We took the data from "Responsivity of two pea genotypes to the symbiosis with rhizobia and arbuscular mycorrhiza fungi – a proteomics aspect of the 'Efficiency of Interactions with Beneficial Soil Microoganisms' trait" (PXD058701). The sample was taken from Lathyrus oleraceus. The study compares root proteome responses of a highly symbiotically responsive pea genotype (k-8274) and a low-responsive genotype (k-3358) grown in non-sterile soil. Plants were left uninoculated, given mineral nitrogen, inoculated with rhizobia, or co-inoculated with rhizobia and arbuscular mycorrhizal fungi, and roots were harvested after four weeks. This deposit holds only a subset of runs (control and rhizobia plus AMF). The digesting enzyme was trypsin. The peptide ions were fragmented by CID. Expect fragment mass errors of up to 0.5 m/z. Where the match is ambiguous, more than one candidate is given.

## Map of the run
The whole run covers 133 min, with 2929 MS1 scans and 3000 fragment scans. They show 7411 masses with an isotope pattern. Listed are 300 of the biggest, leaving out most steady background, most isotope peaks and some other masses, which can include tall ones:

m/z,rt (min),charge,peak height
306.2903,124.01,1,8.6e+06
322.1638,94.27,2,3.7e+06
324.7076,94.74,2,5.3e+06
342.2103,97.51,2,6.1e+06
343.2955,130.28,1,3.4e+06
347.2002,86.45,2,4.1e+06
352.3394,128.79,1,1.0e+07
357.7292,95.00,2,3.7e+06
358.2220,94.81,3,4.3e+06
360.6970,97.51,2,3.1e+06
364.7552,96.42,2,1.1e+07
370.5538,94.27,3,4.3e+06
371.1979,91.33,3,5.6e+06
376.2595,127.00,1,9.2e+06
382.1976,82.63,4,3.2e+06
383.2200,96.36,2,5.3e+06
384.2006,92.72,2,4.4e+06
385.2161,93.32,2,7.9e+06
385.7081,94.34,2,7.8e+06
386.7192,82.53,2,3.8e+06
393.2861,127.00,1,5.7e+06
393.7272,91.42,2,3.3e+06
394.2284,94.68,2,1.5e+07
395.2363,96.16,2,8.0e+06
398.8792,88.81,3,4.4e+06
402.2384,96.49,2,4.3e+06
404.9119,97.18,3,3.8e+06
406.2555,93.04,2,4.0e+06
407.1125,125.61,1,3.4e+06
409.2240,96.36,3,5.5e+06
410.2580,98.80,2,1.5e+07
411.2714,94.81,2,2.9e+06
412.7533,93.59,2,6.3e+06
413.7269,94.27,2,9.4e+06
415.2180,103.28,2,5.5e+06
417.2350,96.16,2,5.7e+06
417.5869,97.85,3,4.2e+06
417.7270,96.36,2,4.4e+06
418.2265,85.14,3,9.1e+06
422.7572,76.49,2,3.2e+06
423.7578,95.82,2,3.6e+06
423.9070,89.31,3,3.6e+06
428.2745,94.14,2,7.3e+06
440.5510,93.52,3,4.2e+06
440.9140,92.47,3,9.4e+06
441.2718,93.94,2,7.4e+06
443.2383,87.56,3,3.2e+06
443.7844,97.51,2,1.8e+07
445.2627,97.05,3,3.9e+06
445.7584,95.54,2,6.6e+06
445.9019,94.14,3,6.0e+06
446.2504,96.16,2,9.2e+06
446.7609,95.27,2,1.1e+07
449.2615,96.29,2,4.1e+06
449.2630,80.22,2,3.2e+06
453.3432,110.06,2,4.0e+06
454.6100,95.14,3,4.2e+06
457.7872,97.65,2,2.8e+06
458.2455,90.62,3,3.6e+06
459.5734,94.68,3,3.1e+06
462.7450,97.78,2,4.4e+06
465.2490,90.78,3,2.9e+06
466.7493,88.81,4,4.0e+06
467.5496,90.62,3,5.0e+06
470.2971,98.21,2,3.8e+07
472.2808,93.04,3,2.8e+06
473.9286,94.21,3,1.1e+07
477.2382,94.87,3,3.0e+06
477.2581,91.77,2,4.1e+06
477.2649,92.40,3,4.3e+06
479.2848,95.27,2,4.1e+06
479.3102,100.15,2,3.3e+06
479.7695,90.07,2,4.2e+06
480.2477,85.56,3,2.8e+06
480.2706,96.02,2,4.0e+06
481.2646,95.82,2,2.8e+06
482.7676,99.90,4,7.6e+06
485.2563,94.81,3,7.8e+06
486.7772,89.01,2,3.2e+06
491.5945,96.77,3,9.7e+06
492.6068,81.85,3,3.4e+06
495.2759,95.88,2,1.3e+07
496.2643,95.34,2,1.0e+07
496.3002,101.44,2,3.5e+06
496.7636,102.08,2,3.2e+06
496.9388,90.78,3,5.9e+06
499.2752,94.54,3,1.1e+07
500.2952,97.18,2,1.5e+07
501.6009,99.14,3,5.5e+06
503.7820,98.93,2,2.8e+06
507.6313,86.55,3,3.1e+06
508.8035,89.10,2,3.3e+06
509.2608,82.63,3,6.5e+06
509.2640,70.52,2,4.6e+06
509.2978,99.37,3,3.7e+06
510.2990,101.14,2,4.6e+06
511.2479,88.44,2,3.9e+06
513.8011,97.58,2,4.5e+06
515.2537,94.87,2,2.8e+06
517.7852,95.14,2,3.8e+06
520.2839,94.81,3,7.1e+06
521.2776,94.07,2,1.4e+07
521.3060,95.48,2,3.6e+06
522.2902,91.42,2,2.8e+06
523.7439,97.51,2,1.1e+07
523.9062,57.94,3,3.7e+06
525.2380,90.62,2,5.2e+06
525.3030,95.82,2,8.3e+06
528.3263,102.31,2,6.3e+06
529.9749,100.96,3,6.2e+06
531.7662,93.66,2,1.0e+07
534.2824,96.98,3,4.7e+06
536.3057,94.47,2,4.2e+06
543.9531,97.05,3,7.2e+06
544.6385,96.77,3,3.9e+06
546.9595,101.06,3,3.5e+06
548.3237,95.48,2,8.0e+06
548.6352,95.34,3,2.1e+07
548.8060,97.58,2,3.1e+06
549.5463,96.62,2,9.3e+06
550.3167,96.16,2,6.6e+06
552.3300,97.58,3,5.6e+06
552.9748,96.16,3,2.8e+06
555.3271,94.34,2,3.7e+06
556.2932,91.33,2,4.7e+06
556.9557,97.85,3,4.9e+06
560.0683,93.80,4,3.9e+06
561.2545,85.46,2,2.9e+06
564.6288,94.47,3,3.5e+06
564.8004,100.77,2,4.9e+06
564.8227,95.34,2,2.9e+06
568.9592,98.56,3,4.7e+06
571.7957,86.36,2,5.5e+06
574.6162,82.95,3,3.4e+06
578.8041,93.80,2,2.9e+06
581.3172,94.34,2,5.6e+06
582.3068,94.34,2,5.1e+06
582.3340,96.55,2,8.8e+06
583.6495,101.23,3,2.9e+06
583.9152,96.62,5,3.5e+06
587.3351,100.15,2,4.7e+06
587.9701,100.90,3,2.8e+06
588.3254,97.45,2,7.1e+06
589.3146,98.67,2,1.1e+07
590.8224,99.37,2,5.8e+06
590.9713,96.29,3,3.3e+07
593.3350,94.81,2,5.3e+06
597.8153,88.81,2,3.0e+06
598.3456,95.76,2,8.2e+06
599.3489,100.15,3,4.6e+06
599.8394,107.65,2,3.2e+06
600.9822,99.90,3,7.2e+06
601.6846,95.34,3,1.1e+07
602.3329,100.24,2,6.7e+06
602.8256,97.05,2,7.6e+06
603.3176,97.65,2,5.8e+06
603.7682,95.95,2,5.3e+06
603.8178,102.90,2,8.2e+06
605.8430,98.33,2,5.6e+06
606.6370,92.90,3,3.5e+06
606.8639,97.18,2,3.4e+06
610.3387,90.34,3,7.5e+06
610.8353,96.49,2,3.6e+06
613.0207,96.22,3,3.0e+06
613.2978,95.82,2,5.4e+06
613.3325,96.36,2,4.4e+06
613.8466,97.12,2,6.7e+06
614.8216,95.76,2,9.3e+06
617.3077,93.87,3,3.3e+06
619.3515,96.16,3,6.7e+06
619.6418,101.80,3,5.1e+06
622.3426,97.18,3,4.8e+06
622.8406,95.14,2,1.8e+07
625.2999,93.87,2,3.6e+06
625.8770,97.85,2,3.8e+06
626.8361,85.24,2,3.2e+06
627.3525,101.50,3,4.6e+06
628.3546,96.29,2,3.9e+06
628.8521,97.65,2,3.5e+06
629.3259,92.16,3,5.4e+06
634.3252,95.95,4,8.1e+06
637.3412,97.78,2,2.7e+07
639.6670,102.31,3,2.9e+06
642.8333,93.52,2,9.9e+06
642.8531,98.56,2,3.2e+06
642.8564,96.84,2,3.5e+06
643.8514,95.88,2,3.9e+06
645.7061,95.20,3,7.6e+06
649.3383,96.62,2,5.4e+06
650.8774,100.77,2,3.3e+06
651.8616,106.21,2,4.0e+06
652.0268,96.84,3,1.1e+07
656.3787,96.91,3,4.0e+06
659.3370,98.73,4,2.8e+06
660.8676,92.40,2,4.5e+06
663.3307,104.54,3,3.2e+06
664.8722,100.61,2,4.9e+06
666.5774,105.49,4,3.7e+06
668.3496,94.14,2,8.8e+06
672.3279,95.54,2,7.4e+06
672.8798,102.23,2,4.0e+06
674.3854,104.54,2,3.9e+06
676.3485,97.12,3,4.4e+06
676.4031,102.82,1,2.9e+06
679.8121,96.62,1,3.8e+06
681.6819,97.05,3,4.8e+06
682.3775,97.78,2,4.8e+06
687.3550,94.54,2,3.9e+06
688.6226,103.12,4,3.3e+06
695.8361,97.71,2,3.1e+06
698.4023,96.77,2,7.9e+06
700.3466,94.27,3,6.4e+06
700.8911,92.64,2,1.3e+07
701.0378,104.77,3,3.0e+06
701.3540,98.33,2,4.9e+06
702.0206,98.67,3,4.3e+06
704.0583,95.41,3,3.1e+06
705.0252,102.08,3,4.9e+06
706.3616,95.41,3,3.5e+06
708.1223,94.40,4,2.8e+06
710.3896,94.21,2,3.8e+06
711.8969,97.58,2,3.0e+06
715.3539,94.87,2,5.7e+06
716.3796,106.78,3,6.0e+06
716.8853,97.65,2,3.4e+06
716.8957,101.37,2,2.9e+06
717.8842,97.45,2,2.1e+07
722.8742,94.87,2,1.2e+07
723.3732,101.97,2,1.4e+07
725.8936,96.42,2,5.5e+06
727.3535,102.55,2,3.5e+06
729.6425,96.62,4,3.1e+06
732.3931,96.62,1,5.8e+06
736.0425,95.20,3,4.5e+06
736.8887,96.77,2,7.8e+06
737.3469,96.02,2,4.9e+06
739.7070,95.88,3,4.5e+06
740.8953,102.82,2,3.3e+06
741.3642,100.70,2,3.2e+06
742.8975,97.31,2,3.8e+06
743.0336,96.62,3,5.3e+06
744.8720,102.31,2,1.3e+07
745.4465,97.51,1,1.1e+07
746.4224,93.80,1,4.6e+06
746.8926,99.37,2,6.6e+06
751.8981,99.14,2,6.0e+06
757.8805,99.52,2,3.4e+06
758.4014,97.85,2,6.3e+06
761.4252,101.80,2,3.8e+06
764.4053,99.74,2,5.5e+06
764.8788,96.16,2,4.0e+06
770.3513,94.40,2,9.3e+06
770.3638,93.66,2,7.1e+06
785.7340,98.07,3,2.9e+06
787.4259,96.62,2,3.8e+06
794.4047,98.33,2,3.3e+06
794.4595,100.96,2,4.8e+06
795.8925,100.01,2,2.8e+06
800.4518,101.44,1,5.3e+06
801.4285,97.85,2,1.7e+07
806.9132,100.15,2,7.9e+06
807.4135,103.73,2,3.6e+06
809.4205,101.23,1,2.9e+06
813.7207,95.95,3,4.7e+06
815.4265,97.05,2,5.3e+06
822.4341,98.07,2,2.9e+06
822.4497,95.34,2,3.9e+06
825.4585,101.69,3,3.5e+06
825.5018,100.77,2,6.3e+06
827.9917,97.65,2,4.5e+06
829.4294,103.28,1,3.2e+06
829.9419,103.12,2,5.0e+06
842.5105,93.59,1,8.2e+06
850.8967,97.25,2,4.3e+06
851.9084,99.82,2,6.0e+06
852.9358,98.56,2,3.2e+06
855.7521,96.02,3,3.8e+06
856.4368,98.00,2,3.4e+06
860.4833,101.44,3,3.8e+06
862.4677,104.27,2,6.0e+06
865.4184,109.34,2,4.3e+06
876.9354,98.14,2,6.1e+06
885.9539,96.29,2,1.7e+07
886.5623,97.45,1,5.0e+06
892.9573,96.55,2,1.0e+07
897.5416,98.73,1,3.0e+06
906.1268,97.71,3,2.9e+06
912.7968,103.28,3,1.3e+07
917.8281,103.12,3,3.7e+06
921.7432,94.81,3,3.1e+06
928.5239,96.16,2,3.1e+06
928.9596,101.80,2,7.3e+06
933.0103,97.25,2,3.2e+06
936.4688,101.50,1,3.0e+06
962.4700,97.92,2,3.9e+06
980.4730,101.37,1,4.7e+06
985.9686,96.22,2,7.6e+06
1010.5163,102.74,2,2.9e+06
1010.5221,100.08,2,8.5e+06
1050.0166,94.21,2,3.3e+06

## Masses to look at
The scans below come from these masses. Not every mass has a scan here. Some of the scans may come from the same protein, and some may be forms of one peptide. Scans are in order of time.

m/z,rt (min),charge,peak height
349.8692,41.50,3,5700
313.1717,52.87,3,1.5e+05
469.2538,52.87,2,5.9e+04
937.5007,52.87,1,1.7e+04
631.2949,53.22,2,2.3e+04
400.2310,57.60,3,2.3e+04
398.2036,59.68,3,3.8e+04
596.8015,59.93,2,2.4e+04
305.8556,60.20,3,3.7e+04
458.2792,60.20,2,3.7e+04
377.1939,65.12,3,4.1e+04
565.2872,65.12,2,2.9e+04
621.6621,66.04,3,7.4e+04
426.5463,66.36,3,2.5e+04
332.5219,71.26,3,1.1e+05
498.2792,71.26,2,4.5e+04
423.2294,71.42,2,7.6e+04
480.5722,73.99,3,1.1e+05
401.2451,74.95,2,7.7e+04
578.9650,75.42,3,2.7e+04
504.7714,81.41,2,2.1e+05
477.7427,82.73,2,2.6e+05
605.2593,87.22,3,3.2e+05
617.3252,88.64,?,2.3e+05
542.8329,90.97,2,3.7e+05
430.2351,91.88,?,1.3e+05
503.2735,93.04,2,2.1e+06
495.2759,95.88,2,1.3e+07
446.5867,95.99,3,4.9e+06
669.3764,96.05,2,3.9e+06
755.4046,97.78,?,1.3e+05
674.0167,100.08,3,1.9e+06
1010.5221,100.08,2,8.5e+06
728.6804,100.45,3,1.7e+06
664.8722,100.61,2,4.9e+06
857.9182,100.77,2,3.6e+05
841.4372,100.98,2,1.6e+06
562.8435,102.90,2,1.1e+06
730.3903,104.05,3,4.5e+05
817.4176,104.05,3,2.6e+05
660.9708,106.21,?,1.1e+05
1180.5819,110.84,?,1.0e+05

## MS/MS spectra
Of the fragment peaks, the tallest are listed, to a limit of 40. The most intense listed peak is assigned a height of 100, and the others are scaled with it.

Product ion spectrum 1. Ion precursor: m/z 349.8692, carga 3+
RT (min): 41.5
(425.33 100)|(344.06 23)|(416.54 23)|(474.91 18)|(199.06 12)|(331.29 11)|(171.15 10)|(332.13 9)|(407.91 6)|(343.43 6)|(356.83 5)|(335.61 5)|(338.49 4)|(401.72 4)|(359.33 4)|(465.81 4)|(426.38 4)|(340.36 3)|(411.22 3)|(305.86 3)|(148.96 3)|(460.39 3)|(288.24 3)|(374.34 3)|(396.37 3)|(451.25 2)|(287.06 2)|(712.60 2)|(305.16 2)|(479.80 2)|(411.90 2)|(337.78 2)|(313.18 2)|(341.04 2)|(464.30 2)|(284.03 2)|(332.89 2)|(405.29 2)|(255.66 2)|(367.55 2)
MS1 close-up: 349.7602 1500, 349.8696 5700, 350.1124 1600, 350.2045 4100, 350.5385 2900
What it could be:
1. VVHHSEIVK: confident
Ion assignments:
mz,ion
171.15,a2
199.06,b2
288.24,y5^2
344.06,prec-H2O^3
356.83,y6^2
359.33,y3
401.72,b7^2
416.54,y7-H2O^2 or y7-NH3^2
425.33,y7^2
451.25,b8^2
474.91,y8^2

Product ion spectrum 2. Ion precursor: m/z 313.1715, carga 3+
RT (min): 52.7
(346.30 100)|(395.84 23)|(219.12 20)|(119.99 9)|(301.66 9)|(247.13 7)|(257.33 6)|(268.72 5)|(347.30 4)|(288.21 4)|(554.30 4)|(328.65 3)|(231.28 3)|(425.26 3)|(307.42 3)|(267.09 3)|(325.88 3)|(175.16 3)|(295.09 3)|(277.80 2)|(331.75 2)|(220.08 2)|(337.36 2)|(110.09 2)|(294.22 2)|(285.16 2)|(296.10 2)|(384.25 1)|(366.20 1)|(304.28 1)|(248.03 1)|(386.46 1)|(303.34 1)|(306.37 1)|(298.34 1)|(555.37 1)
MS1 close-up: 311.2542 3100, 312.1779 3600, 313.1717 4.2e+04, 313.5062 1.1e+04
What it could be:
1. FVHEHIR: confident
Ion assignments:
mz,ion
119.99,Imm-F
175.16,y1
219.12,a2
247.13,b2
257.33,b4^2
268.72,y4-H2O^2
277.80,y4^2
288.21,y2
325.88,b5^2
346.30,y5^2
395.84,y6^2
425.26,y3
554.30,y4
555.37,y4 13C

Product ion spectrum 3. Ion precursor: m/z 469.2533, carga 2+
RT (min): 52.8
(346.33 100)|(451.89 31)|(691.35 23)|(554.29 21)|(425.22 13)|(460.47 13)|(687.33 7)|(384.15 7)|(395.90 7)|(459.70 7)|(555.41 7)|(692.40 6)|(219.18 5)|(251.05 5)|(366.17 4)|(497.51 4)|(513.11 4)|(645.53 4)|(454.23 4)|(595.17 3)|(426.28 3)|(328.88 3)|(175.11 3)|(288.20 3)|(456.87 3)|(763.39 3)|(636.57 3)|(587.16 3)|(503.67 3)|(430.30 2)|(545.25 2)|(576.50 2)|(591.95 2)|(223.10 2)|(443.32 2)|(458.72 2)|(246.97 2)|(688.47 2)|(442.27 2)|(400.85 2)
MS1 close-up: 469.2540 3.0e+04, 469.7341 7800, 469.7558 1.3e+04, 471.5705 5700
Same neutral mass as scan 2, at another charge and at about the same time. The peaks in common include that scan's y1, y2, y3, y4 and y5^2.
What it could be:
1. FVHEHIR: confident
Ion assignments:
mz,ion
175.11,y1
219.18,a2
288.20,y2
346.33,y5^2
366.17,b3-H2O
384.15,b3
425.22,y3
426.28,y3 13C
460.47,prec-H2O^2
554.29,y4
555.41,y4 13C
691.35,y5
692.40,y5 13C
763.39,b6

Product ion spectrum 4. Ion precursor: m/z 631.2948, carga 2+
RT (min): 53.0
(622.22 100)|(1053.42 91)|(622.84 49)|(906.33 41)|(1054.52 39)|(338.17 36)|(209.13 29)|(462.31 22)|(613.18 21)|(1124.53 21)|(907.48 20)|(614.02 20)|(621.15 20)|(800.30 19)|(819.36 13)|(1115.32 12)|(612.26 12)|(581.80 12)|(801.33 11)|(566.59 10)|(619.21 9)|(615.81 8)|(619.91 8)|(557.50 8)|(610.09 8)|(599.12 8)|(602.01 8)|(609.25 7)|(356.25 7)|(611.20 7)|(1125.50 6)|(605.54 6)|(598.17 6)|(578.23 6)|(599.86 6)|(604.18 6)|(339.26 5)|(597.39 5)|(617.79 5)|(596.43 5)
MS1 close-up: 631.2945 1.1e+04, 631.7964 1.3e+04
What it could be:
1. HAFSGGQDSVEK: confident
Ion assignments:
mz,ion
209.13,b2
338.17,b3-H2O
356.25,b3
462.31,y4
622.22,prec-H2O^2
800.30,b8
801.33,b8 13C
819.36,y8
906.33,y9
907.48,y9 13C
1053.42,y10
1054.52,y10 13C
1115.32,b11
1124.53,y11
1125.50,y11 13C

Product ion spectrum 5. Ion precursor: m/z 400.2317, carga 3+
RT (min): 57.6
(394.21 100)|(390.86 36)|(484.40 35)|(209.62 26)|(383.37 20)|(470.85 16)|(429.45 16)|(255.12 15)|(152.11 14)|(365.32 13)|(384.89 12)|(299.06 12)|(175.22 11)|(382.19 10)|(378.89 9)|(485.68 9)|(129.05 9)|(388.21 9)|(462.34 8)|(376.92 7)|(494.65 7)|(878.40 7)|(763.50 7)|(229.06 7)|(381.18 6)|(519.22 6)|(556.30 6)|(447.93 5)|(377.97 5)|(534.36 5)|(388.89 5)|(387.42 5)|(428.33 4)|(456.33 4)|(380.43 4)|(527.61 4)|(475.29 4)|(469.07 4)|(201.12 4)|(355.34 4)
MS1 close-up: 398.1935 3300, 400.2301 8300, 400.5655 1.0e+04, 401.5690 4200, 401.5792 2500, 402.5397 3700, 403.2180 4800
What it could be:
1. EVLKPVDDRK: confident
Ion assignments:
mz,ion
129.05,y1-H2O
152.11,y2^2
201.12,a2
209.62,y3^2
229.06,b2
365.32,y6^2
382.19,b7-H2O^2
390.86,b7^2
394.21,prec-H2O^3
429.45,y7^2
485.68,y8^2
763.50,b7-H2O
878.40,b8-H2O

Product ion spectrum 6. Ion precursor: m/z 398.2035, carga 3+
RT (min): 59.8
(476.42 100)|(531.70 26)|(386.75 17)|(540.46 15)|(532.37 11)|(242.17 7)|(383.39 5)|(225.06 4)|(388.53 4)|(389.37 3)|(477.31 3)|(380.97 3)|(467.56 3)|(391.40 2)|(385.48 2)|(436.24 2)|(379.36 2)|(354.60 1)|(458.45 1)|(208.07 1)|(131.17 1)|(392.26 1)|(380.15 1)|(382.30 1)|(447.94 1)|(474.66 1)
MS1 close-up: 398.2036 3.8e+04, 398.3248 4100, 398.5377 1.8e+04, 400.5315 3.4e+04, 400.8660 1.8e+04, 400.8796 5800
What it could be:
1. LQGENFDKNK: confident
Ion assignments:
mz,ion
225.06,b2-NH3
242.17,b2
383.39,y6^2
476.42,y8^2
531.70,y9-NH3^2 or y9-H2O^2
540.46,y9^2

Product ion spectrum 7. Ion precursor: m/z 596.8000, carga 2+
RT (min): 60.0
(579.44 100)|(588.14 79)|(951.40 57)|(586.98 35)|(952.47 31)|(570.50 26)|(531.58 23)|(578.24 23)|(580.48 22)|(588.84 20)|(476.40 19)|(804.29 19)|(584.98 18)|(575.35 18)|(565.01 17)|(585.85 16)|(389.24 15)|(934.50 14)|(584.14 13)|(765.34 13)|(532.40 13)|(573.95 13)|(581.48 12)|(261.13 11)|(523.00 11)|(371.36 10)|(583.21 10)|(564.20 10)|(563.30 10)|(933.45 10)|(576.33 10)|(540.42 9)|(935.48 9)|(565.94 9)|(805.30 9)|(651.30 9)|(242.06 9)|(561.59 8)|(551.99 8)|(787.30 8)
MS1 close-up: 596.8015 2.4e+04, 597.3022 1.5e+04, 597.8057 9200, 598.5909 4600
The same neutral mass as scan 6, in a different charge state and at about the same time. The peaks in common include scan 6's b2, y8^2 and y9^2.
What it could be:
1. LQGENFDKNK: confident
Ion assignments:
mz,ion
242.06,b2
261.13,y2
389.24,y3
476.40,y8^2
540.42,y9^2
588.14,prec-H2O^2
651.30,y5
765.34,y6
787.30,b7-NH3
804.29,b7
805.30,b7 13C
933.45,y8-H2O
951.40,y8
952.47,y8 13C

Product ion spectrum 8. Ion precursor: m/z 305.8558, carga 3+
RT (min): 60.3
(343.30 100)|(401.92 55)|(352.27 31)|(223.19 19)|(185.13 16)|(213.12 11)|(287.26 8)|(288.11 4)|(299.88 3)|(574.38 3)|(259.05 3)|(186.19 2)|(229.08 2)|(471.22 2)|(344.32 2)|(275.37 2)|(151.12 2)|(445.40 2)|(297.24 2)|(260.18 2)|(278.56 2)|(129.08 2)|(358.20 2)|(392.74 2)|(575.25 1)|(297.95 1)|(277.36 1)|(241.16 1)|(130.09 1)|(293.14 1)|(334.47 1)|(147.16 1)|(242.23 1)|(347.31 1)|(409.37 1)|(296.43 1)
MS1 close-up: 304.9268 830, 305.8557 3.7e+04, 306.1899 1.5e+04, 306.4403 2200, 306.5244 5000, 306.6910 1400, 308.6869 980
What it could be:
1. LVEEGKIK: confident
Ion assignments:
mz,ion
185.13,a2
213.12,b2
223.19,y4^2
299.88,prec-H2O^3
343.30,y6-H2O^2
352.27,y6^2
401.92,y7^2
471.22,b4
574.38,y5

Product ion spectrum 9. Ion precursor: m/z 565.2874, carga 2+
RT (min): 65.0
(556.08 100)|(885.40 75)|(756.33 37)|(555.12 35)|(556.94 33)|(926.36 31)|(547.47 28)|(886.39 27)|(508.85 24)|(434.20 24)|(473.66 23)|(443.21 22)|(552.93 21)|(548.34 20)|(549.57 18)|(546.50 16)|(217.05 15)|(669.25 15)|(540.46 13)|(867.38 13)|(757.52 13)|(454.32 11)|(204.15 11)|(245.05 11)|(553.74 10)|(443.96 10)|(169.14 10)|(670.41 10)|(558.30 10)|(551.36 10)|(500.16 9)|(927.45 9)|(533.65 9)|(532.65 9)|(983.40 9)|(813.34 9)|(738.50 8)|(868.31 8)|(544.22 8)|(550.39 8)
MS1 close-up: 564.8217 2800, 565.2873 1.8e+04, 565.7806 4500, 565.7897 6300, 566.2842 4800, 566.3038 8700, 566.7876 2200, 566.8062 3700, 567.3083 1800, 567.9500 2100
What it could be:
1. LMESSQHIGK: confident
Ion assignments:
mz,ion
204.15,y2
217.05,a2
245.05,b2
443.21,b4-H2O or y8^2
454.32,y4
508.85,y9^2
556.08,prec-H2O^2
669.25,y6
756.33,y7
757.52,y7 13C
813.34,b7
867.38,y8-H2O
868.31,y8-H2O 13C
885.40,y8
886.39,y8 13C
926.36,b8
927.45,b8 13C
983.40,b9

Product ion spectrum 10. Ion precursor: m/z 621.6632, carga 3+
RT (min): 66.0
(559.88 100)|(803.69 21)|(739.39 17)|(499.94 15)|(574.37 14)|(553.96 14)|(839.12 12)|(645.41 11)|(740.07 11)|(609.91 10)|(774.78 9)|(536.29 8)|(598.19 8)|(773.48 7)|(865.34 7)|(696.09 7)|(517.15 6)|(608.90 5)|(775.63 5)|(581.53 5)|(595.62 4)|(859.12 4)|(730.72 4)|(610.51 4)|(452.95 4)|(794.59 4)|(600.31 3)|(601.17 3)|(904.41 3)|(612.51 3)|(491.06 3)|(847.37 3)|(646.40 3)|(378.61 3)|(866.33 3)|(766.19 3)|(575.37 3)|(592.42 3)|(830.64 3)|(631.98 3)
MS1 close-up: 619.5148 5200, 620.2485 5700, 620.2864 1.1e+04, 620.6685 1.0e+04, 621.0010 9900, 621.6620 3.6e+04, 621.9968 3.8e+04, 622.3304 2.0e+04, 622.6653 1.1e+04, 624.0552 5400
What it could be:
1. ADAGASKTYPQQAGTIRK: confident
Ion assignments:
mz,ion
499.94,y9^2
553.96,y16-H2O^3 or y16-NH3^3
559.88,y16^3
574.37,y5
575.37,y5 13C
609.91,b12^2
631.98,y11^2
645.41,y6
646.40,y6 13C
696.09,y12^2
739.39,y13^2
773.48,y7
774.78,y14^2
803.69,y15^2
839.12,y16^2
847.37,b9-H2O
859.12,b17^2
865.34,b9
866.33,b9 13C

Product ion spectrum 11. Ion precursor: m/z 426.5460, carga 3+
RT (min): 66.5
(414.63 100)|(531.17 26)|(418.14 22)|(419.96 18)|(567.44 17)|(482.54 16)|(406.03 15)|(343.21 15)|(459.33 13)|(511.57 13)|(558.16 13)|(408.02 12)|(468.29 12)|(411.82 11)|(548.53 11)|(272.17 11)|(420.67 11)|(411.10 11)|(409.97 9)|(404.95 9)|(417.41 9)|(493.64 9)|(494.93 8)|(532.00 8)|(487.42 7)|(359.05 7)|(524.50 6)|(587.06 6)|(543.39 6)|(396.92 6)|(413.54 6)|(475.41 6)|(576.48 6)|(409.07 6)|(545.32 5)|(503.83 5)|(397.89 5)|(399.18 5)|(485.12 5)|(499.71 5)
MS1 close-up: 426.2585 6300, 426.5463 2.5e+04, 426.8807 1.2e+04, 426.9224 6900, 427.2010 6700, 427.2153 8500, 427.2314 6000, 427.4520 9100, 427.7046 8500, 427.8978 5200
What it could be:
1. SGFREGTEAAPR: confident
Ion assignments:
mz,ion
272.17,y2
343.21,y3
414.63,y4
420.67,prec-H2O^3
468.29,b9^2
503.83,b10^2
567.44,y10^2

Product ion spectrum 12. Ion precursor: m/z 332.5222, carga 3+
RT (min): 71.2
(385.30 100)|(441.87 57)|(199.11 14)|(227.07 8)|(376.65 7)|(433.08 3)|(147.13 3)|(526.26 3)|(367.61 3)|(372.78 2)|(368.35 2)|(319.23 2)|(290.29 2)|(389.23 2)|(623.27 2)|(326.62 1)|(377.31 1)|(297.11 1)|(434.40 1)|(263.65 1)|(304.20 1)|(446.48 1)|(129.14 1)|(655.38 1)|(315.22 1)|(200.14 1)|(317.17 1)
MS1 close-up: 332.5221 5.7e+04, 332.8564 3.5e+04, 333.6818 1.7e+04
What it could be:
1. IINEHLEK: confident
Ion assignments:
mz,ion
147.13,y1
199.11,a2
319.23,y5-H2O^2
385.30,y6^2
441.87,y7^2
526.26,y4
655.38,y5

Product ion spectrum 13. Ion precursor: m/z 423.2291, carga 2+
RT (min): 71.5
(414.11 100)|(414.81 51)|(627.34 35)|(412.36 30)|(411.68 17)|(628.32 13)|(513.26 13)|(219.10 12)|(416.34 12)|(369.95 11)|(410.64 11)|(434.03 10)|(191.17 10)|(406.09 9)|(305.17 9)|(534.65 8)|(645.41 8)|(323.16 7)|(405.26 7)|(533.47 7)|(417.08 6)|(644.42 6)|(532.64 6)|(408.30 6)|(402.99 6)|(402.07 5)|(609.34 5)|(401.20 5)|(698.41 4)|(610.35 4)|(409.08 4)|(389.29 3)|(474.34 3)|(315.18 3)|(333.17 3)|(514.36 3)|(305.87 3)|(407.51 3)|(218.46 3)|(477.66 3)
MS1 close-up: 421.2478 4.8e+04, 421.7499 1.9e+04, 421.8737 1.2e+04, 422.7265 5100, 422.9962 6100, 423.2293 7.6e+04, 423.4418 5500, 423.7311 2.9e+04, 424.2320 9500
What it could be:
1. FANTPPKA: confident
Ion assignments:
mz,ion
191.17,a2
219.10,b2
305.17,a3
333.17,b3
412.36,y4
414.11,prec-H2O^2
417.08,b4-NH3
513.26,y5
609.34,y6-H2O
627.34,y6
628.32,b6
698.41,y7

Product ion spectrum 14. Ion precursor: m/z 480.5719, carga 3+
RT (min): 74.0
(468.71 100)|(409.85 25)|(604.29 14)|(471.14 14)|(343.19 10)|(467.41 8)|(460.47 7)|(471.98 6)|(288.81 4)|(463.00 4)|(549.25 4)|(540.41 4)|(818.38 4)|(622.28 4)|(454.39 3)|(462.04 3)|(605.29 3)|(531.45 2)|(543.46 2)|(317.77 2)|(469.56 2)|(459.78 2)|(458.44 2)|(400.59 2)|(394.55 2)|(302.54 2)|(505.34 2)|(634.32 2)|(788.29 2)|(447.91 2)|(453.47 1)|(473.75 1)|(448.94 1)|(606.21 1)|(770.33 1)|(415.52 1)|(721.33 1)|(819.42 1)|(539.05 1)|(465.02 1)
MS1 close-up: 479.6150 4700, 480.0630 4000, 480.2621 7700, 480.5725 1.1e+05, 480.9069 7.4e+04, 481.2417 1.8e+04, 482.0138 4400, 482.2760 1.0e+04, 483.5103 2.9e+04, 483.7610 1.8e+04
What it could be:
1. EAGHQVPSYQPAR: probable
Ion assignments:
mz,ion
317.77,y5^2
343.19,y3
409.85,y7^2
471.14,y4
471.98,y4 13C
540.41,b10-H2O^2
549.25,b10^2
604.29,b6-H2O
622.28,b6
818.38,y7
819.42,y7 13C

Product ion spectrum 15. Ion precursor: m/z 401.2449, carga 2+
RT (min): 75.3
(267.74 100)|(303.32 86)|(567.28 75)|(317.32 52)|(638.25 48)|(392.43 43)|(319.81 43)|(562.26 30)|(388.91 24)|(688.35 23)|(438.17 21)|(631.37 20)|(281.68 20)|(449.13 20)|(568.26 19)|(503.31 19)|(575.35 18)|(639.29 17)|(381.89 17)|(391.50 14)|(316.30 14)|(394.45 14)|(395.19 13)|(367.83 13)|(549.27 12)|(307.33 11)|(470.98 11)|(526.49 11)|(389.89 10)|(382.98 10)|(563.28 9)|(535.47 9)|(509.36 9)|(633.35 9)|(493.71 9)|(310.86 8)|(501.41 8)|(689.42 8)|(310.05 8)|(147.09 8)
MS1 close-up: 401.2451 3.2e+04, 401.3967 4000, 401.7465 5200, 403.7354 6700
What it could be: unidentified

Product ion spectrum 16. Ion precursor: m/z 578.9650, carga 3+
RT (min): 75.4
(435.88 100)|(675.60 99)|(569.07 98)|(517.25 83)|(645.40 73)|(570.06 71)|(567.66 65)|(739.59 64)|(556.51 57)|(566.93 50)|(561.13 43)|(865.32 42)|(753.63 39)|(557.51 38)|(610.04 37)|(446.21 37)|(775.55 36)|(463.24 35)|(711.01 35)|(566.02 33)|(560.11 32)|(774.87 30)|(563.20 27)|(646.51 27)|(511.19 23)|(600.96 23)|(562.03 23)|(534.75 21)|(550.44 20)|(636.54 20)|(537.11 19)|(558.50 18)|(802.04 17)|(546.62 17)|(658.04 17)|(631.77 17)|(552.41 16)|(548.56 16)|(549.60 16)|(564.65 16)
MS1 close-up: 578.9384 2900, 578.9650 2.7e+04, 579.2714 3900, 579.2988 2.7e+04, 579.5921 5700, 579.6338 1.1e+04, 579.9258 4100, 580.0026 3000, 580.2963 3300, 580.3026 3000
Compared with scan 10, this peptide measures about 128.09 Da lighter. Recurring here: that scan's b9 and b12^2. Shifted by that mass, divided by the ion's charge: scan 10's y5 to 446.21 (y4 here), y9^2 to 435.88 (y8^2 here), y11^2 to 567.66 (y10^2 here), y12^2 to 631.77 (y11^2 here), y13^2 to 675.60 (y12^2 here).
What it could be:
1. ADAGASKTYPQQAGTIR: confident
Ion assignments:
mz,ion
435.88,y8^2
446.21,y4
517.25,y5 or y9^2
567.66,y10^2
610.04,b12^2
631.77,y11^2
645.40,y6 or b13^2
675.60,y12^2
711.01,y13^2
739.59,y14^2
774.87,y15^2
865.32,b9

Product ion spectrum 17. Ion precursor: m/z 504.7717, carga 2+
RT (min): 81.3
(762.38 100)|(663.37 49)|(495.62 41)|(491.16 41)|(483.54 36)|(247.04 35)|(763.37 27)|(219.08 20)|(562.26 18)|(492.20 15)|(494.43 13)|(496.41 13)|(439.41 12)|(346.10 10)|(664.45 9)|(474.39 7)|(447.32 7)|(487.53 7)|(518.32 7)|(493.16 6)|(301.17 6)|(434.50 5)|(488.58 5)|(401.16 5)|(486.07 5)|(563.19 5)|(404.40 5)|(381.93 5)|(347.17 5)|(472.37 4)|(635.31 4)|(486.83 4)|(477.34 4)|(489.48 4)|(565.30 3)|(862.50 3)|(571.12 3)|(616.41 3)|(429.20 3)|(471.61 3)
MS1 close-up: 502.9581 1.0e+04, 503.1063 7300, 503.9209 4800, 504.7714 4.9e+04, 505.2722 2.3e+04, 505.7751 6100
What it could be:
1. VFVTAGSEAK: confident
Ion assignments:
mz,ion
219.08,a2
247.04,b2
346.10,b3
381.93,y8^2
429.20,b4-H2O
447.32,b4
491.16,y5
492.20,y5 13C
495.62,prec-H2O^2
518.32,b5
562.26,y6
563.19,y6 13C
663.37,y7
664.45,y7 13C
762.38,y8
763.37,y8 13C
862.50,b9

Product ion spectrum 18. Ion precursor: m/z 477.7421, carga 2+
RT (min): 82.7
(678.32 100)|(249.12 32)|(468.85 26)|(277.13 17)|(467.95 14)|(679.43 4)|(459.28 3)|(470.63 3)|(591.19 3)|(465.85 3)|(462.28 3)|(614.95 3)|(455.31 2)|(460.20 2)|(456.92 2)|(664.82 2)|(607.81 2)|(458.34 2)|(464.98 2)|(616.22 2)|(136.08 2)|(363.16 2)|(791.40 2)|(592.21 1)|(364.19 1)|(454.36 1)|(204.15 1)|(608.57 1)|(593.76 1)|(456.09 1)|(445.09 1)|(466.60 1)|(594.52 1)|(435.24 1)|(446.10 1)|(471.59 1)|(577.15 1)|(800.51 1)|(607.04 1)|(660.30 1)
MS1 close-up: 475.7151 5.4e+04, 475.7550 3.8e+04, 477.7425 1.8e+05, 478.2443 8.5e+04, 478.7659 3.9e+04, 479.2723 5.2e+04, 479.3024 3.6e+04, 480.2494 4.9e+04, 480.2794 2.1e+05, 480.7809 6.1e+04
What it could be:
1. YISDLSEK: confident
Ion assignments:
mz,ion
249.12,a2
277.13,b2
459.28,y4-NH3
468.85,prec-H2O^2
591.19,y5
678.32,y6

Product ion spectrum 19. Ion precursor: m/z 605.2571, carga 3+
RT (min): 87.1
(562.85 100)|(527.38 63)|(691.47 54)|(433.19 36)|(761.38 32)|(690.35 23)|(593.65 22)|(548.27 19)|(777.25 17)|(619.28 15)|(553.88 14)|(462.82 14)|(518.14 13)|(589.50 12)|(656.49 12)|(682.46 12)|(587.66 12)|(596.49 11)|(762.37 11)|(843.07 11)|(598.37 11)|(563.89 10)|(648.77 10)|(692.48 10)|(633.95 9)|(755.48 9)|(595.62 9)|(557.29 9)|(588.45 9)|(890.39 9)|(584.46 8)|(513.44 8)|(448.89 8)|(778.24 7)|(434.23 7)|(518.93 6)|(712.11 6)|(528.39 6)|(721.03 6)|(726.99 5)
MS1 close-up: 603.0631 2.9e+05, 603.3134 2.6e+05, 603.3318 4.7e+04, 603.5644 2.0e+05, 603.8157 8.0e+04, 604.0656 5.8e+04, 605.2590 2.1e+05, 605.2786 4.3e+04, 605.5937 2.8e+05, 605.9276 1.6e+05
What it could be:
1. [Acetyl]-SDEEHHFEAAADAGASK: confident
Ion assignments:
mz,ion
433.19,y5
434.23,y5 13C
462.82,b7^2
527.38,b8^2
548.27,y6
553.88,b9-H2O^2
562.85,b9^2
598.37,b10^2
619.28,y7
633.95,b11^2
656.49,y13^2
682.46,b12-H2O^2
690.35,y8
691.47,b12^2
721.03,y14^2
726.99,b13^2
755.48,b14^2
761.38,y9
762.37,y9 13C
777.25,b6
778.24,b6 13C
843.07,y16^2
890.39,y10

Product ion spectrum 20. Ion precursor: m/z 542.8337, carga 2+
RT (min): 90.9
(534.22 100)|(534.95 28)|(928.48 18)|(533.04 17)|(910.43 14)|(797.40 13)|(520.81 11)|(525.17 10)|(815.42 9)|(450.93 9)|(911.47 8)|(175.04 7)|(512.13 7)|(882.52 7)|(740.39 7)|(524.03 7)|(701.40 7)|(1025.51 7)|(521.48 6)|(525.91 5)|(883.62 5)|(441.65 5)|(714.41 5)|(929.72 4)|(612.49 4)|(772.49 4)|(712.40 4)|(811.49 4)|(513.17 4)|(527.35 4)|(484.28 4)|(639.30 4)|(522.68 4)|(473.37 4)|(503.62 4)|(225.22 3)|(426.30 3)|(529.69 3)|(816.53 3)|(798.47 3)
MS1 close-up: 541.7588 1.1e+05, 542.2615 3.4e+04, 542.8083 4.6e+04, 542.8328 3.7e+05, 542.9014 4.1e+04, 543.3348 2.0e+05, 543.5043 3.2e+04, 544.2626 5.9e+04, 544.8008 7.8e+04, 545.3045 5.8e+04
What it could be:
1. RLTIQGAGLR: confident
Ion assignments:
mz,ion
175.04,y1
473.37,y5
484.28,b4
712.40,a7
714.41,y7
740.39,b7
797.40,b8
815.42,y8
816.53,y8 13C
882.52,a9
910.43,b9
928.48,y9

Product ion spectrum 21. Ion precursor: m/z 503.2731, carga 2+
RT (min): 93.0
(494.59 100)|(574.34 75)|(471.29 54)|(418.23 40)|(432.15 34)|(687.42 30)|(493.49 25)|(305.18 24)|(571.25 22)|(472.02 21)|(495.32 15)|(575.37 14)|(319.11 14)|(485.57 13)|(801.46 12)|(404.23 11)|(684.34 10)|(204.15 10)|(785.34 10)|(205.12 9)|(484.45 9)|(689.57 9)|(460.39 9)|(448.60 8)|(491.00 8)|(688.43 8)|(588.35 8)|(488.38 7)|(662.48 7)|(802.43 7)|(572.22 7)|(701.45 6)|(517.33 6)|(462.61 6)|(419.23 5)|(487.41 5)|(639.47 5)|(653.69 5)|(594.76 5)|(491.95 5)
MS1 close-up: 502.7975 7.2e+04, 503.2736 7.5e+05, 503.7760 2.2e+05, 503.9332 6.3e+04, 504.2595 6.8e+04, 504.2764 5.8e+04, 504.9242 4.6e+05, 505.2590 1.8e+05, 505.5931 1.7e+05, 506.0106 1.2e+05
What it could be:
1. M[Oxidation]GNIGVLTGK: confident
Ion assignments:
mz,ion
204.15,y2
305.18,y3
319.11,b3
404.23,a4
418.23,y4
419.23,y4 13C
432.15,b4
494.59,prec-H2O^2
517.33,y5
571.25,b6-NH3
572.22,b6-NH3 13C
574.34,y6
575.37,y6 13C
588.35,b6
684.34,b7-NH3
687.42,y7
688.43,y7 13C
701.45,b7
785.34,b8-NH3
801.46,y8
802.43,b8

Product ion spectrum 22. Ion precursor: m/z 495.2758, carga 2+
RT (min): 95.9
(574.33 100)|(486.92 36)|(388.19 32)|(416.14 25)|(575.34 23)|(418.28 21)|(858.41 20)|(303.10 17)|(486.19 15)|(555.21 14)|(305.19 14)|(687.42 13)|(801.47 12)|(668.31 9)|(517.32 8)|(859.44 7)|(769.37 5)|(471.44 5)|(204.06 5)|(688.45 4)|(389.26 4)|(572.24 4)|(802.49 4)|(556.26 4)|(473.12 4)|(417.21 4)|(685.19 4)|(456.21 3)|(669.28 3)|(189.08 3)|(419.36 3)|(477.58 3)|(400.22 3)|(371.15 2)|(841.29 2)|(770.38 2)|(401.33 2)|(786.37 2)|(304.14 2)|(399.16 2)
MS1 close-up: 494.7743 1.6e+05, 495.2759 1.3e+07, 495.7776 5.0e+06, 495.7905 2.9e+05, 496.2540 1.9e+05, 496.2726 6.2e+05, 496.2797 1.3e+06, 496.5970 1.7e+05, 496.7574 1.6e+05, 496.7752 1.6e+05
Compared with scan 21, this peptide measures about 15.99 Da lighter. Shared peaks include scan 21's y2, y3, y4, y5, y6, y7 and y8. Moved by the same mass: scan 21's b3 to 303.10, b4 to 416.14, b6 to 572.24, b8 to 786.37.
What it could be:
1. MGNIGVLTGK: confident
Ion assignments:
mz,ion
189.08,b2
204.06,y2
303.10,b3
305.19,y3
388.19,a4
399.16,b4-NH3
400.22,y4-H2O
416.14,b4
417.21,b4 13C
418.28,y4
419.36,y4 13C
456.21,b5-NH3
473.12,b5
486.19,prec-H2O^2
517.32,y5
555.21,b6-NH3
572.24,b6
574.33,y6
575.34,y6 13C
668.31,b7-NH3
669.28,b7-NH3 13C
687.42,y7
688.45,y7 13C
769.37,b8-NH3
770.38,b8-NH3 13C
786.37,b8
801.47,y8
802.49,y8 13C
858.41,y9
859.44,y9 13C

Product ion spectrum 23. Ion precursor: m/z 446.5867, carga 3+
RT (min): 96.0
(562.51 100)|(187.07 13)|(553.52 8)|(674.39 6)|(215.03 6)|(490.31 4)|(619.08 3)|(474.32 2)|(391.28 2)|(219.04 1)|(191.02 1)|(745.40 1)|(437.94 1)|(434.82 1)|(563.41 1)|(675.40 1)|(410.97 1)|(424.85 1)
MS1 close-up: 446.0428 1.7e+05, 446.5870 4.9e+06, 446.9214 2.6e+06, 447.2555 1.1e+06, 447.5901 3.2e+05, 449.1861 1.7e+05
What it could be:
1. TIAKGETFVFPK: probable
Ion assignments:
mz,ion
187.07,a2
215.03,b2
490.31,y4
553.52,y10-H2O^2
562.51,y10^2
619.08,y11^2

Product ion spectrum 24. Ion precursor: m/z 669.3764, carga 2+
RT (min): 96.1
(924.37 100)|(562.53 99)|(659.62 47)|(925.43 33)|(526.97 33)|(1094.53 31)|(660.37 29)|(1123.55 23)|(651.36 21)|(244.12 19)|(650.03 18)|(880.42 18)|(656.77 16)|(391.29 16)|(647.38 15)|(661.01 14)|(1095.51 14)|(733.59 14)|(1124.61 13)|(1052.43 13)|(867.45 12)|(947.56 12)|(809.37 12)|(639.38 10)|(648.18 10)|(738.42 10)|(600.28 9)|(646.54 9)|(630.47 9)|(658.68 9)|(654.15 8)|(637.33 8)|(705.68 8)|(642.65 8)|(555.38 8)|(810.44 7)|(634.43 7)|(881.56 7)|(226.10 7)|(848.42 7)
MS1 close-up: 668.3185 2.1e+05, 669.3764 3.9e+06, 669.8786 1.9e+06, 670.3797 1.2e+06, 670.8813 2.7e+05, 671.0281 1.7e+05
What it could be:
1. TIAKGETFVFPK: confident
Ion assignments:
mz,ion
226.10,y2-H2O
244.12,y2
391.29,y3
526.97,y9^2
562.53,y10^2
600.28,b6
637.33,y5
660.37,prec-H2O^2
738.42,y6
848.42,b8
867.45,y7
924.37,y8
925.43,y8 13C
947.56,b9
1052.43,y9
1094.53,b10
1095.51,b10 13C
1123.55,y10
1124.61,y10 13C

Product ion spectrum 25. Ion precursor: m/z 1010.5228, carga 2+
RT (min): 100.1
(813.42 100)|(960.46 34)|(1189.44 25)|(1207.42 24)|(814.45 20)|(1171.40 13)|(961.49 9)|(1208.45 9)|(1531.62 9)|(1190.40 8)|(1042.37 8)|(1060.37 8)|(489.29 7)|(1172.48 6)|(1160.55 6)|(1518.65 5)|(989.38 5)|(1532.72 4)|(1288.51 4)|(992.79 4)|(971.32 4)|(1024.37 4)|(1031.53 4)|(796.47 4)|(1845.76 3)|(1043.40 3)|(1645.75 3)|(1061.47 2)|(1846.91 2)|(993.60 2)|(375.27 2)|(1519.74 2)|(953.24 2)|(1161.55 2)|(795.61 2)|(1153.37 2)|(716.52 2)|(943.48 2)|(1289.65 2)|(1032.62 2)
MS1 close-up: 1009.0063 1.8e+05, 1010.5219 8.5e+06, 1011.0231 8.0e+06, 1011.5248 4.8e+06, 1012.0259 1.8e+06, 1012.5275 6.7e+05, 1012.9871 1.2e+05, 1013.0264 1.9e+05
What it could be:
1. TSTIVTEQEAFPNINSLR: confident
Ion assignments:
mz,ion
489.29,y4
796.47,y7-NH3
813.42,y7
814.45,y7 13C
943.48,y8-NH3
960.46,y8
961.49,y8 13C
971.32,b9-H2O
989.38,b9
1031.53,y9
1032.62,y9 13C
1042.37,b10-H2O
1060.37,b10
1061.47,b10 13C
1160.55,y10
1161.55,y10 13C
1189.44,b11-H2O
1190.40,b11-H2O 13C
1207.42,b11
1208.45,b11 13C
1288.51,y11
1289.65,y11 13C
1518.65,y13
1519.74,y13 13C
1531.62,b14
1532.72,b14 13C
1645.75,b15
1845.76,b17
1846.91,b17 13C

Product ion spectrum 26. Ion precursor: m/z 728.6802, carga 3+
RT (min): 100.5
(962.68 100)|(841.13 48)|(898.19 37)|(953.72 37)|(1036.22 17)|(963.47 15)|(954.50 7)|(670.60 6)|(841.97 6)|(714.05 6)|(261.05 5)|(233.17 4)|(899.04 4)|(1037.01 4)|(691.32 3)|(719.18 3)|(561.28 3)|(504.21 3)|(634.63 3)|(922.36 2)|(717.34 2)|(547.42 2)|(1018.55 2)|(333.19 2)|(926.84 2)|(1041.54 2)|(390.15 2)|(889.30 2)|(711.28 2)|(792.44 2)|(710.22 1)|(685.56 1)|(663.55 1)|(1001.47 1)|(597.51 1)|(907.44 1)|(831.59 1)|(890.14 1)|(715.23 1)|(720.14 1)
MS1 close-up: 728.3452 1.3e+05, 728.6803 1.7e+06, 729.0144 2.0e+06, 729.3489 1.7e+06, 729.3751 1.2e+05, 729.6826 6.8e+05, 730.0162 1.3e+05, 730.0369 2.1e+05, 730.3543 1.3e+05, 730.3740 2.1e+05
What it could be:
1. IFENPEDFVADRFVGDGEK: confident
Ion assignments:
mz,ion
233.17,a2
261.05,b2
504.21,b4
547.42,y10^2
670.60,y12^2
717.34,b12^2
841.13,y15^2
898.19,y16^2
962.68,y17^2
1036.22,y18^2

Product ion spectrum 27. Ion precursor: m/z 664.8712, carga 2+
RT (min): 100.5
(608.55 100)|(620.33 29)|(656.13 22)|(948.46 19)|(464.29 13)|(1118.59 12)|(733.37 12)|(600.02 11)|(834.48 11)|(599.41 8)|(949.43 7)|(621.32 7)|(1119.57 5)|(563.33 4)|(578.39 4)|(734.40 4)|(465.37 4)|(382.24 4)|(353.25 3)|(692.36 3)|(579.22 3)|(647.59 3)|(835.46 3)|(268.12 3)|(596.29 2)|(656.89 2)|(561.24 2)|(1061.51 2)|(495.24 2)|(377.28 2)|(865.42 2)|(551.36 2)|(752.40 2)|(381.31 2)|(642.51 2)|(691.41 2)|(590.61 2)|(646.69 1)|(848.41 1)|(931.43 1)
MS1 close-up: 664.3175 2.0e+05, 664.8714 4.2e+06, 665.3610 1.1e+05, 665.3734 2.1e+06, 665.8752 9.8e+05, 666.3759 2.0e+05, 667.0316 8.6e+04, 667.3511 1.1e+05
What it could be:
1. IPGLNTLGVSMAR: confident
Ion assignments:
mz,ion
268.12,b3
353.25,a4
377.28,y3
464.29,y4
465.37,y4 13C
495.24,b5
563.33,y5
578.39,b6-H2O
596.29,b6
599.41,y12-H2O^2
608.55,y12^2
620.33,y6
621.32,y6 13C
656.13,prec-H2O^2
691.41,b7-H2O
692.36,b7-NH3
733.37,y7
734.40,y7 13C
834.48,y8
835.46,y8 13C
948.46,y9
949.43,y9 13C
1061.51,y10
1118.59,y11
1119.57,y11 13C

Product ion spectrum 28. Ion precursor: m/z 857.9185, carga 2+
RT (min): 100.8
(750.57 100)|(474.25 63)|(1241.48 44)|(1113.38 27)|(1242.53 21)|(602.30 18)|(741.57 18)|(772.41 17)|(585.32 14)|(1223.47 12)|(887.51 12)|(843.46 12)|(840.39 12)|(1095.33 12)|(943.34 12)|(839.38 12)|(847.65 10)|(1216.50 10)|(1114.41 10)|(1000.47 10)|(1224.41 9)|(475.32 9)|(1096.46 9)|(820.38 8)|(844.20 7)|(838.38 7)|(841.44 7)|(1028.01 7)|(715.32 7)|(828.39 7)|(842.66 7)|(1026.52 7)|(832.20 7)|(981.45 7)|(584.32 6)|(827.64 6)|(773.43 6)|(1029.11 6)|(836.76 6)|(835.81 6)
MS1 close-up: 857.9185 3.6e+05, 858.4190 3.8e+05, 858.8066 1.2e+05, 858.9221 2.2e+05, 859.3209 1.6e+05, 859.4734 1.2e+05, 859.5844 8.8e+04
What it could be:
1. TNPWSELDGLQPETK: confident
Ion assignments:
mz,ion
474.25,y4
475.32,y4 13C
584.32,y5-H2O
585.32,y5-NH3
602.30,y5
741.57,y13-H2O^2
750.57,y13^2
772.41,y7
773.43,y7 13C
828.39,b7
887.51,y8
943.34,b8
1000.47,y9 or b9
1095.33,b10-H2O
1113.38,b10
1114.41,b10 13C
1216.50,y11
1223.47,b11-H2O
1224.41,b11-H2O 13C
1241.48,b11
1242.53,b11 13C

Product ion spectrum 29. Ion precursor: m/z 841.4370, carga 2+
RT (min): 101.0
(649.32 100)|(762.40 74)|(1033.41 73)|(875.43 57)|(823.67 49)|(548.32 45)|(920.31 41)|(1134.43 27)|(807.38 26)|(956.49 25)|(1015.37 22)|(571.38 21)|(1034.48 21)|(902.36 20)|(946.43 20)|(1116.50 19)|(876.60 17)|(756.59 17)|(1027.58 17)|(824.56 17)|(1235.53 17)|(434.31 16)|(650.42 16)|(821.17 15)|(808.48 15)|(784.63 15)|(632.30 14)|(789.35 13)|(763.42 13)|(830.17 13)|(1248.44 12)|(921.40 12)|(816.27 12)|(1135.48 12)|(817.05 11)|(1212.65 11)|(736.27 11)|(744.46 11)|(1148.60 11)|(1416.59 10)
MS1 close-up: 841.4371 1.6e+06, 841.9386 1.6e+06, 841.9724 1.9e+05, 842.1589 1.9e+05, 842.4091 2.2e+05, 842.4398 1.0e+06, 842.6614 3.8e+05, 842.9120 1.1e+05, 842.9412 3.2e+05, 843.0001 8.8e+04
What it could be:
1. GLFESDSALLTNSVTK: confident
Ion assignments:
mz,ion
434.31,y4
548.32,y5
649.32,y6 or b6
736.27,b7
756.59,y14^2
762.40,y7
763.42,y7 13C
789.35,b8-H2O
807.38,b8
808.48,b8 13C
875.43,y8
876.60,y8 13C
902.36,b9-H2O
920.31,b9
921.40,b9 13C
946.43,y9
1015.37,b10-H2O or y10-H2O
1033.41,y10 or b10
1116.50,b11-H2O
1134.43,b11
1135.48,b11 13C
1148.60,y11
1235.53,y12
1248.44,b12
1416.59,b14-H2O

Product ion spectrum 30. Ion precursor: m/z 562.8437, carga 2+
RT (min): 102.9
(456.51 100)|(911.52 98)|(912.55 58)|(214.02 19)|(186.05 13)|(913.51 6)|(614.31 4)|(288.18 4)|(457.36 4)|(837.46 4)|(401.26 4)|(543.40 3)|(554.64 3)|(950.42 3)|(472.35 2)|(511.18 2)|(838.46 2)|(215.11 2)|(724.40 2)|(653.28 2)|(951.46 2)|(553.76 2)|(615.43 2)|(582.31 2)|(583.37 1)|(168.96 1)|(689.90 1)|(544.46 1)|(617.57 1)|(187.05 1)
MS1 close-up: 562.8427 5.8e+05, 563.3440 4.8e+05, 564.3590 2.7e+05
What it could be:
1. NVPSLAAALIR: confident
Ion assignments:
mz,ion
186.05,a2
214.02,b2
288.18,y2
401.26,y3
456.51,y9^2
472.35,y4
511.18,b5
543.40,y5
544.46,y5 13C
582.31,b6
614.31,y6
615.43,y6 13C
724.40,b8
837.46,b9
838.46,b9 13C
911.52,y9
912.55,y9 13C
950.42,b10
951.46,b10 13C

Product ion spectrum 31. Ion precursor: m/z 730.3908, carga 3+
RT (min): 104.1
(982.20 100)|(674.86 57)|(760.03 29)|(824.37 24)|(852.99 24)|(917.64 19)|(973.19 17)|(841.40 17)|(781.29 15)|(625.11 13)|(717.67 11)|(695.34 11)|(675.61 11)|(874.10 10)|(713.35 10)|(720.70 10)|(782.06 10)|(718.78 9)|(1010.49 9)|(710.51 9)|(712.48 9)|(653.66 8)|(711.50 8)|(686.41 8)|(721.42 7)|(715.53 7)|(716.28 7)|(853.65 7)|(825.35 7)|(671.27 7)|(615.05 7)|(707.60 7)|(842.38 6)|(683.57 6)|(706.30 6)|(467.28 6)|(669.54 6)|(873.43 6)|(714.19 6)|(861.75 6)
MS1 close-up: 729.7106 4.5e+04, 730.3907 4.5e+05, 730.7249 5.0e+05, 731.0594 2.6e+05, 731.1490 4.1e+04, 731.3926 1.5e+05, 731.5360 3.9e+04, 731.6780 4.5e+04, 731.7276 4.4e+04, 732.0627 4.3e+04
What it could be:
1. LIEEWAVPLKSVEDIYER: confident
Ion assignments:
mz,ion
671.27,b5
674.86,y11^2
683.57,b12^2
695.34,y5
760.03,y13^2
824.37,y6
825.35,y6 13C
841.40,b7
842.38,b7 13C
852.99,y14^2 or b15-H2O^2
917.64,y15^2
973.19,y16-H2O^2
982.20,y16^2
1010.49,y8

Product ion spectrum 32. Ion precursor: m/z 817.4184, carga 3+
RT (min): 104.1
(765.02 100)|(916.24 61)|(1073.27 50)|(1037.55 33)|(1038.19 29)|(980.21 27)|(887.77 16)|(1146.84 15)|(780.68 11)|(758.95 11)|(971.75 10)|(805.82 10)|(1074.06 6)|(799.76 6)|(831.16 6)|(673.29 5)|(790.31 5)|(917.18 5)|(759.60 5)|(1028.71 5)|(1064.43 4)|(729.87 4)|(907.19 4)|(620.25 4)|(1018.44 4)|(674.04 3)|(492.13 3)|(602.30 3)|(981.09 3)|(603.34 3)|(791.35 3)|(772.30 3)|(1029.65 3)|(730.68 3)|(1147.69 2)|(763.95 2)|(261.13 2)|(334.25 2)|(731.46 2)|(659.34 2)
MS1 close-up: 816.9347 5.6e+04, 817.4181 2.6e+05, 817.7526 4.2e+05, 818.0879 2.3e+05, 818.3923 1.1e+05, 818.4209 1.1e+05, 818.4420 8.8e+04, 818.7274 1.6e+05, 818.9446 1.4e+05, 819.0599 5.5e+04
What it could be:
1. SAFADQGLTTLDLVSLSGAHSFGR: confident
Ion assignments:
mz,ion
492.13,b5
620.25,b6
673.29,y13^2
729.87,y14^2
758.95,y22-H2O^3
765.02,y22^3
772.30,b8-H2O
780.68,y15^2
790.31,b8
791.35,b8 13C
831.16,y16^2
887.77,y17^2
916.24,y18^2
980.21,y19^2
1018.44,y10
1037.55,y20^2
1073.27,y21^2
1146.84,y22^2

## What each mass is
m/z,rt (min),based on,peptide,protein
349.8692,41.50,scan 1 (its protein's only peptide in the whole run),VVHHSEIVK,NAD-dependent epimerase/dehydratase domain-containing protein (A0A9D5B967) (rests on one peptide)
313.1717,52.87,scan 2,FVHEHIR,Peroxidase (A0A9D4X3I2)
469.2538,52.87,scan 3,FVHEHIR,Peroxidase (A0A9D4X3I2)
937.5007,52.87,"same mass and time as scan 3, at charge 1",FVHEHIR,Peroxidase (A0A9D4X3I2)
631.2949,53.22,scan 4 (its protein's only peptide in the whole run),HAFSGGQDSVEK,"Tryptophan--tRNA ligase, cytoplasmic (A0A9D4YHG9) (rests on one peptide)"
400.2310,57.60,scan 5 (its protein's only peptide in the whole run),EVLKPVDDRK,HMG box domain-containing protein (A0A9D4Y281) (rests on one peptide)
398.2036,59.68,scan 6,LQGENFDKNK,Palmitoyltransferase akr1 (A0A9D4XPC9)
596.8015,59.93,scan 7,LQGENFDKNK,Palmitoyltransferase akr1 (A0A9D4XPC9)
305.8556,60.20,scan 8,LVEEGKIK,Palmitoyltransferase akr1 (A0A9D4XPC9)
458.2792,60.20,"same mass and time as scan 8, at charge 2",LVEEGKIK,Palmitoyltransferase akr1 (A0A9D4XPC9)
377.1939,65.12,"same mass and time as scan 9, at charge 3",LMESSQHIGK,Enoyl reductase (ER) domain-containing protein (A0A9D5BR15)
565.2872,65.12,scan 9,LMESSQHIGK,Enoyl reductase (ER) domain-containing protein (A0A9D5BR15)
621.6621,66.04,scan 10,ADAGASKTYPQQAGTIRK,Eukaryotic translation initiation factor 5A (A0A9D4XAK2)
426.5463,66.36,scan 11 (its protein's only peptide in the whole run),SGFREGTEAAPR,Ribosomal protein L37 (A0A9D5APY5) (rests on one peptide)
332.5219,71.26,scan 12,IINEHLEK,Methylenetetrahydrofolate reductase (A0A9D5A4J3)
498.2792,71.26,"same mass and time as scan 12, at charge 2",IINEHLEK,Methylenetetrahydrofolate reductase (A0A9D5A4J3)
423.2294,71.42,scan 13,FANTPPKA,Palmitoyltransferase akr1 (A0A9D4XPC9)
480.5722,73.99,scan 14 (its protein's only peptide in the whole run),EAGHQVPSYQPAR,Carboxypeptidase (A0A9D4VSP3) (rests on one peptide)
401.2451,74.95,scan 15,unassigned,-
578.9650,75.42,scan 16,ADAGASKTYPQQAGTIR,Eukaryotic translation initiation factor 5A (A0A9D4XAK2)
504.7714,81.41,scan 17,VFVTAGSEAK,Enoyl reductase (ER) domain-containing protein (A0A9D5BR15)
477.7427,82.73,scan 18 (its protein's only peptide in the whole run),YISDLSEK,Probable 6-phosphogluconolactonase (A0A9D4W1G7) (rests on one peptide)
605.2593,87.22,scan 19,[Acetyl]-SDEEHHFEAAADAGASK,a variant or close relative of Eukaryotic translation initiation factor 5A (A0A9D4XAK2)
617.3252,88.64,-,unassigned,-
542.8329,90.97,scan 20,RLTIQGAGLR,Enoyl reductase (ER) domain-containing protein (A0A9D5BR15)
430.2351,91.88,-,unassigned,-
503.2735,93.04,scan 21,M[Oxidation]GNIGVLTGK,Peroxidase (A0A9D5GZU7)
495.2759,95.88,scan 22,MGNIGVLTGK,Peroxidase (A0A9D5GZU7)
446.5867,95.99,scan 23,TIAKGETFVFPK,GER1
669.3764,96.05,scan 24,TIAKGETFVFPK,GER1
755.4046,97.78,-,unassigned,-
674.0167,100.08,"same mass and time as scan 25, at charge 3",TSTIVTEQEAFPNINSLR,Peroxidase (A0A9D5GZU7)
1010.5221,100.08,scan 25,TSTIVTEQEAFPNINSLR,Peroxidase (A0A9D5GZU7)
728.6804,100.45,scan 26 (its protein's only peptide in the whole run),IFENPEDFVADRFVGDGEK,Allene oxide synthase (A0A9D4VU40) (rests on one peptide)
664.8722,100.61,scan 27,IPGLNTLGVSMAR,GER1
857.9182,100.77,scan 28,TNPWSELDGLQPETK,Methylenetetrahydrofolate reductase (A0A9D5A4J3)
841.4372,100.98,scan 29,GLFESDSALLTNSVTK,Peroxidase (A0A9D4X3I2)
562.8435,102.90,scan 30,NVPSLAAALIR,Peroxidase (A0A9D4X3I2)
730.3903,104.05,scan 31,LIEEWAVPLKSVEDIYER,Methylenetetrahydrofolate reductase (A0A9D5A4J3)
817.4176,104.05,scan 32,SAFADQGLTTLDLVSLSGAHSFGR,a variant or close relative of Peroxidase (A0A9D5GZU7)
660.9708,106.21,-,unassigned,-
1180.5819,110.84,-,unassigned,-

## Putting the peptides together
- Scans 2, 3, 29 and 30: 3 peptides of Peroxidase (KIW84_057374, A0A9D4X3I2). These scans cover residues 45-62 and 264-279 of its 326 residues.
- Scans 6, 7, 8 and 13: 3 peptides of Palmitoyltransferase akr1 (KIW84_030339, A0A9D4XPC9). These scans cover residues 171-178, 260-269 and 357-364 of its 364 residues.
- Scans 9, 17 and 20: 3 peptides of Enoyl reductase (ER) domain-containing protein (KIW84_015518, A0A9D5BR15). These scans cover residues 186-195, 275-284 and 330-339 of its 344 residues.
- Scans 10, 16 and 19: 3 peptides of Eukaryotic translation initiation factor 5A (KIW84_041609, A0A9D4XAK2) or of its close relatives.
- Scans 12, 28 and 31: 3 peptides of Methylenetetrahydrofolate reductase (KIW84_063214, A0A9D5A4J3). These scans cover residues 381-398 and 409-431 of its 595 residues.
- Scans 21, 22, 25 and 32: 3 peptides of Peroxidase (KIW84_014625, A0A9D5GZU7) or of its close relatives.
- Scans 23, 24 and 27: 2 peptides of Rhicadhesin receptor (GER1, Q9S8P4). These scans cover residues 83-95 and 138-149 of its 217 residues.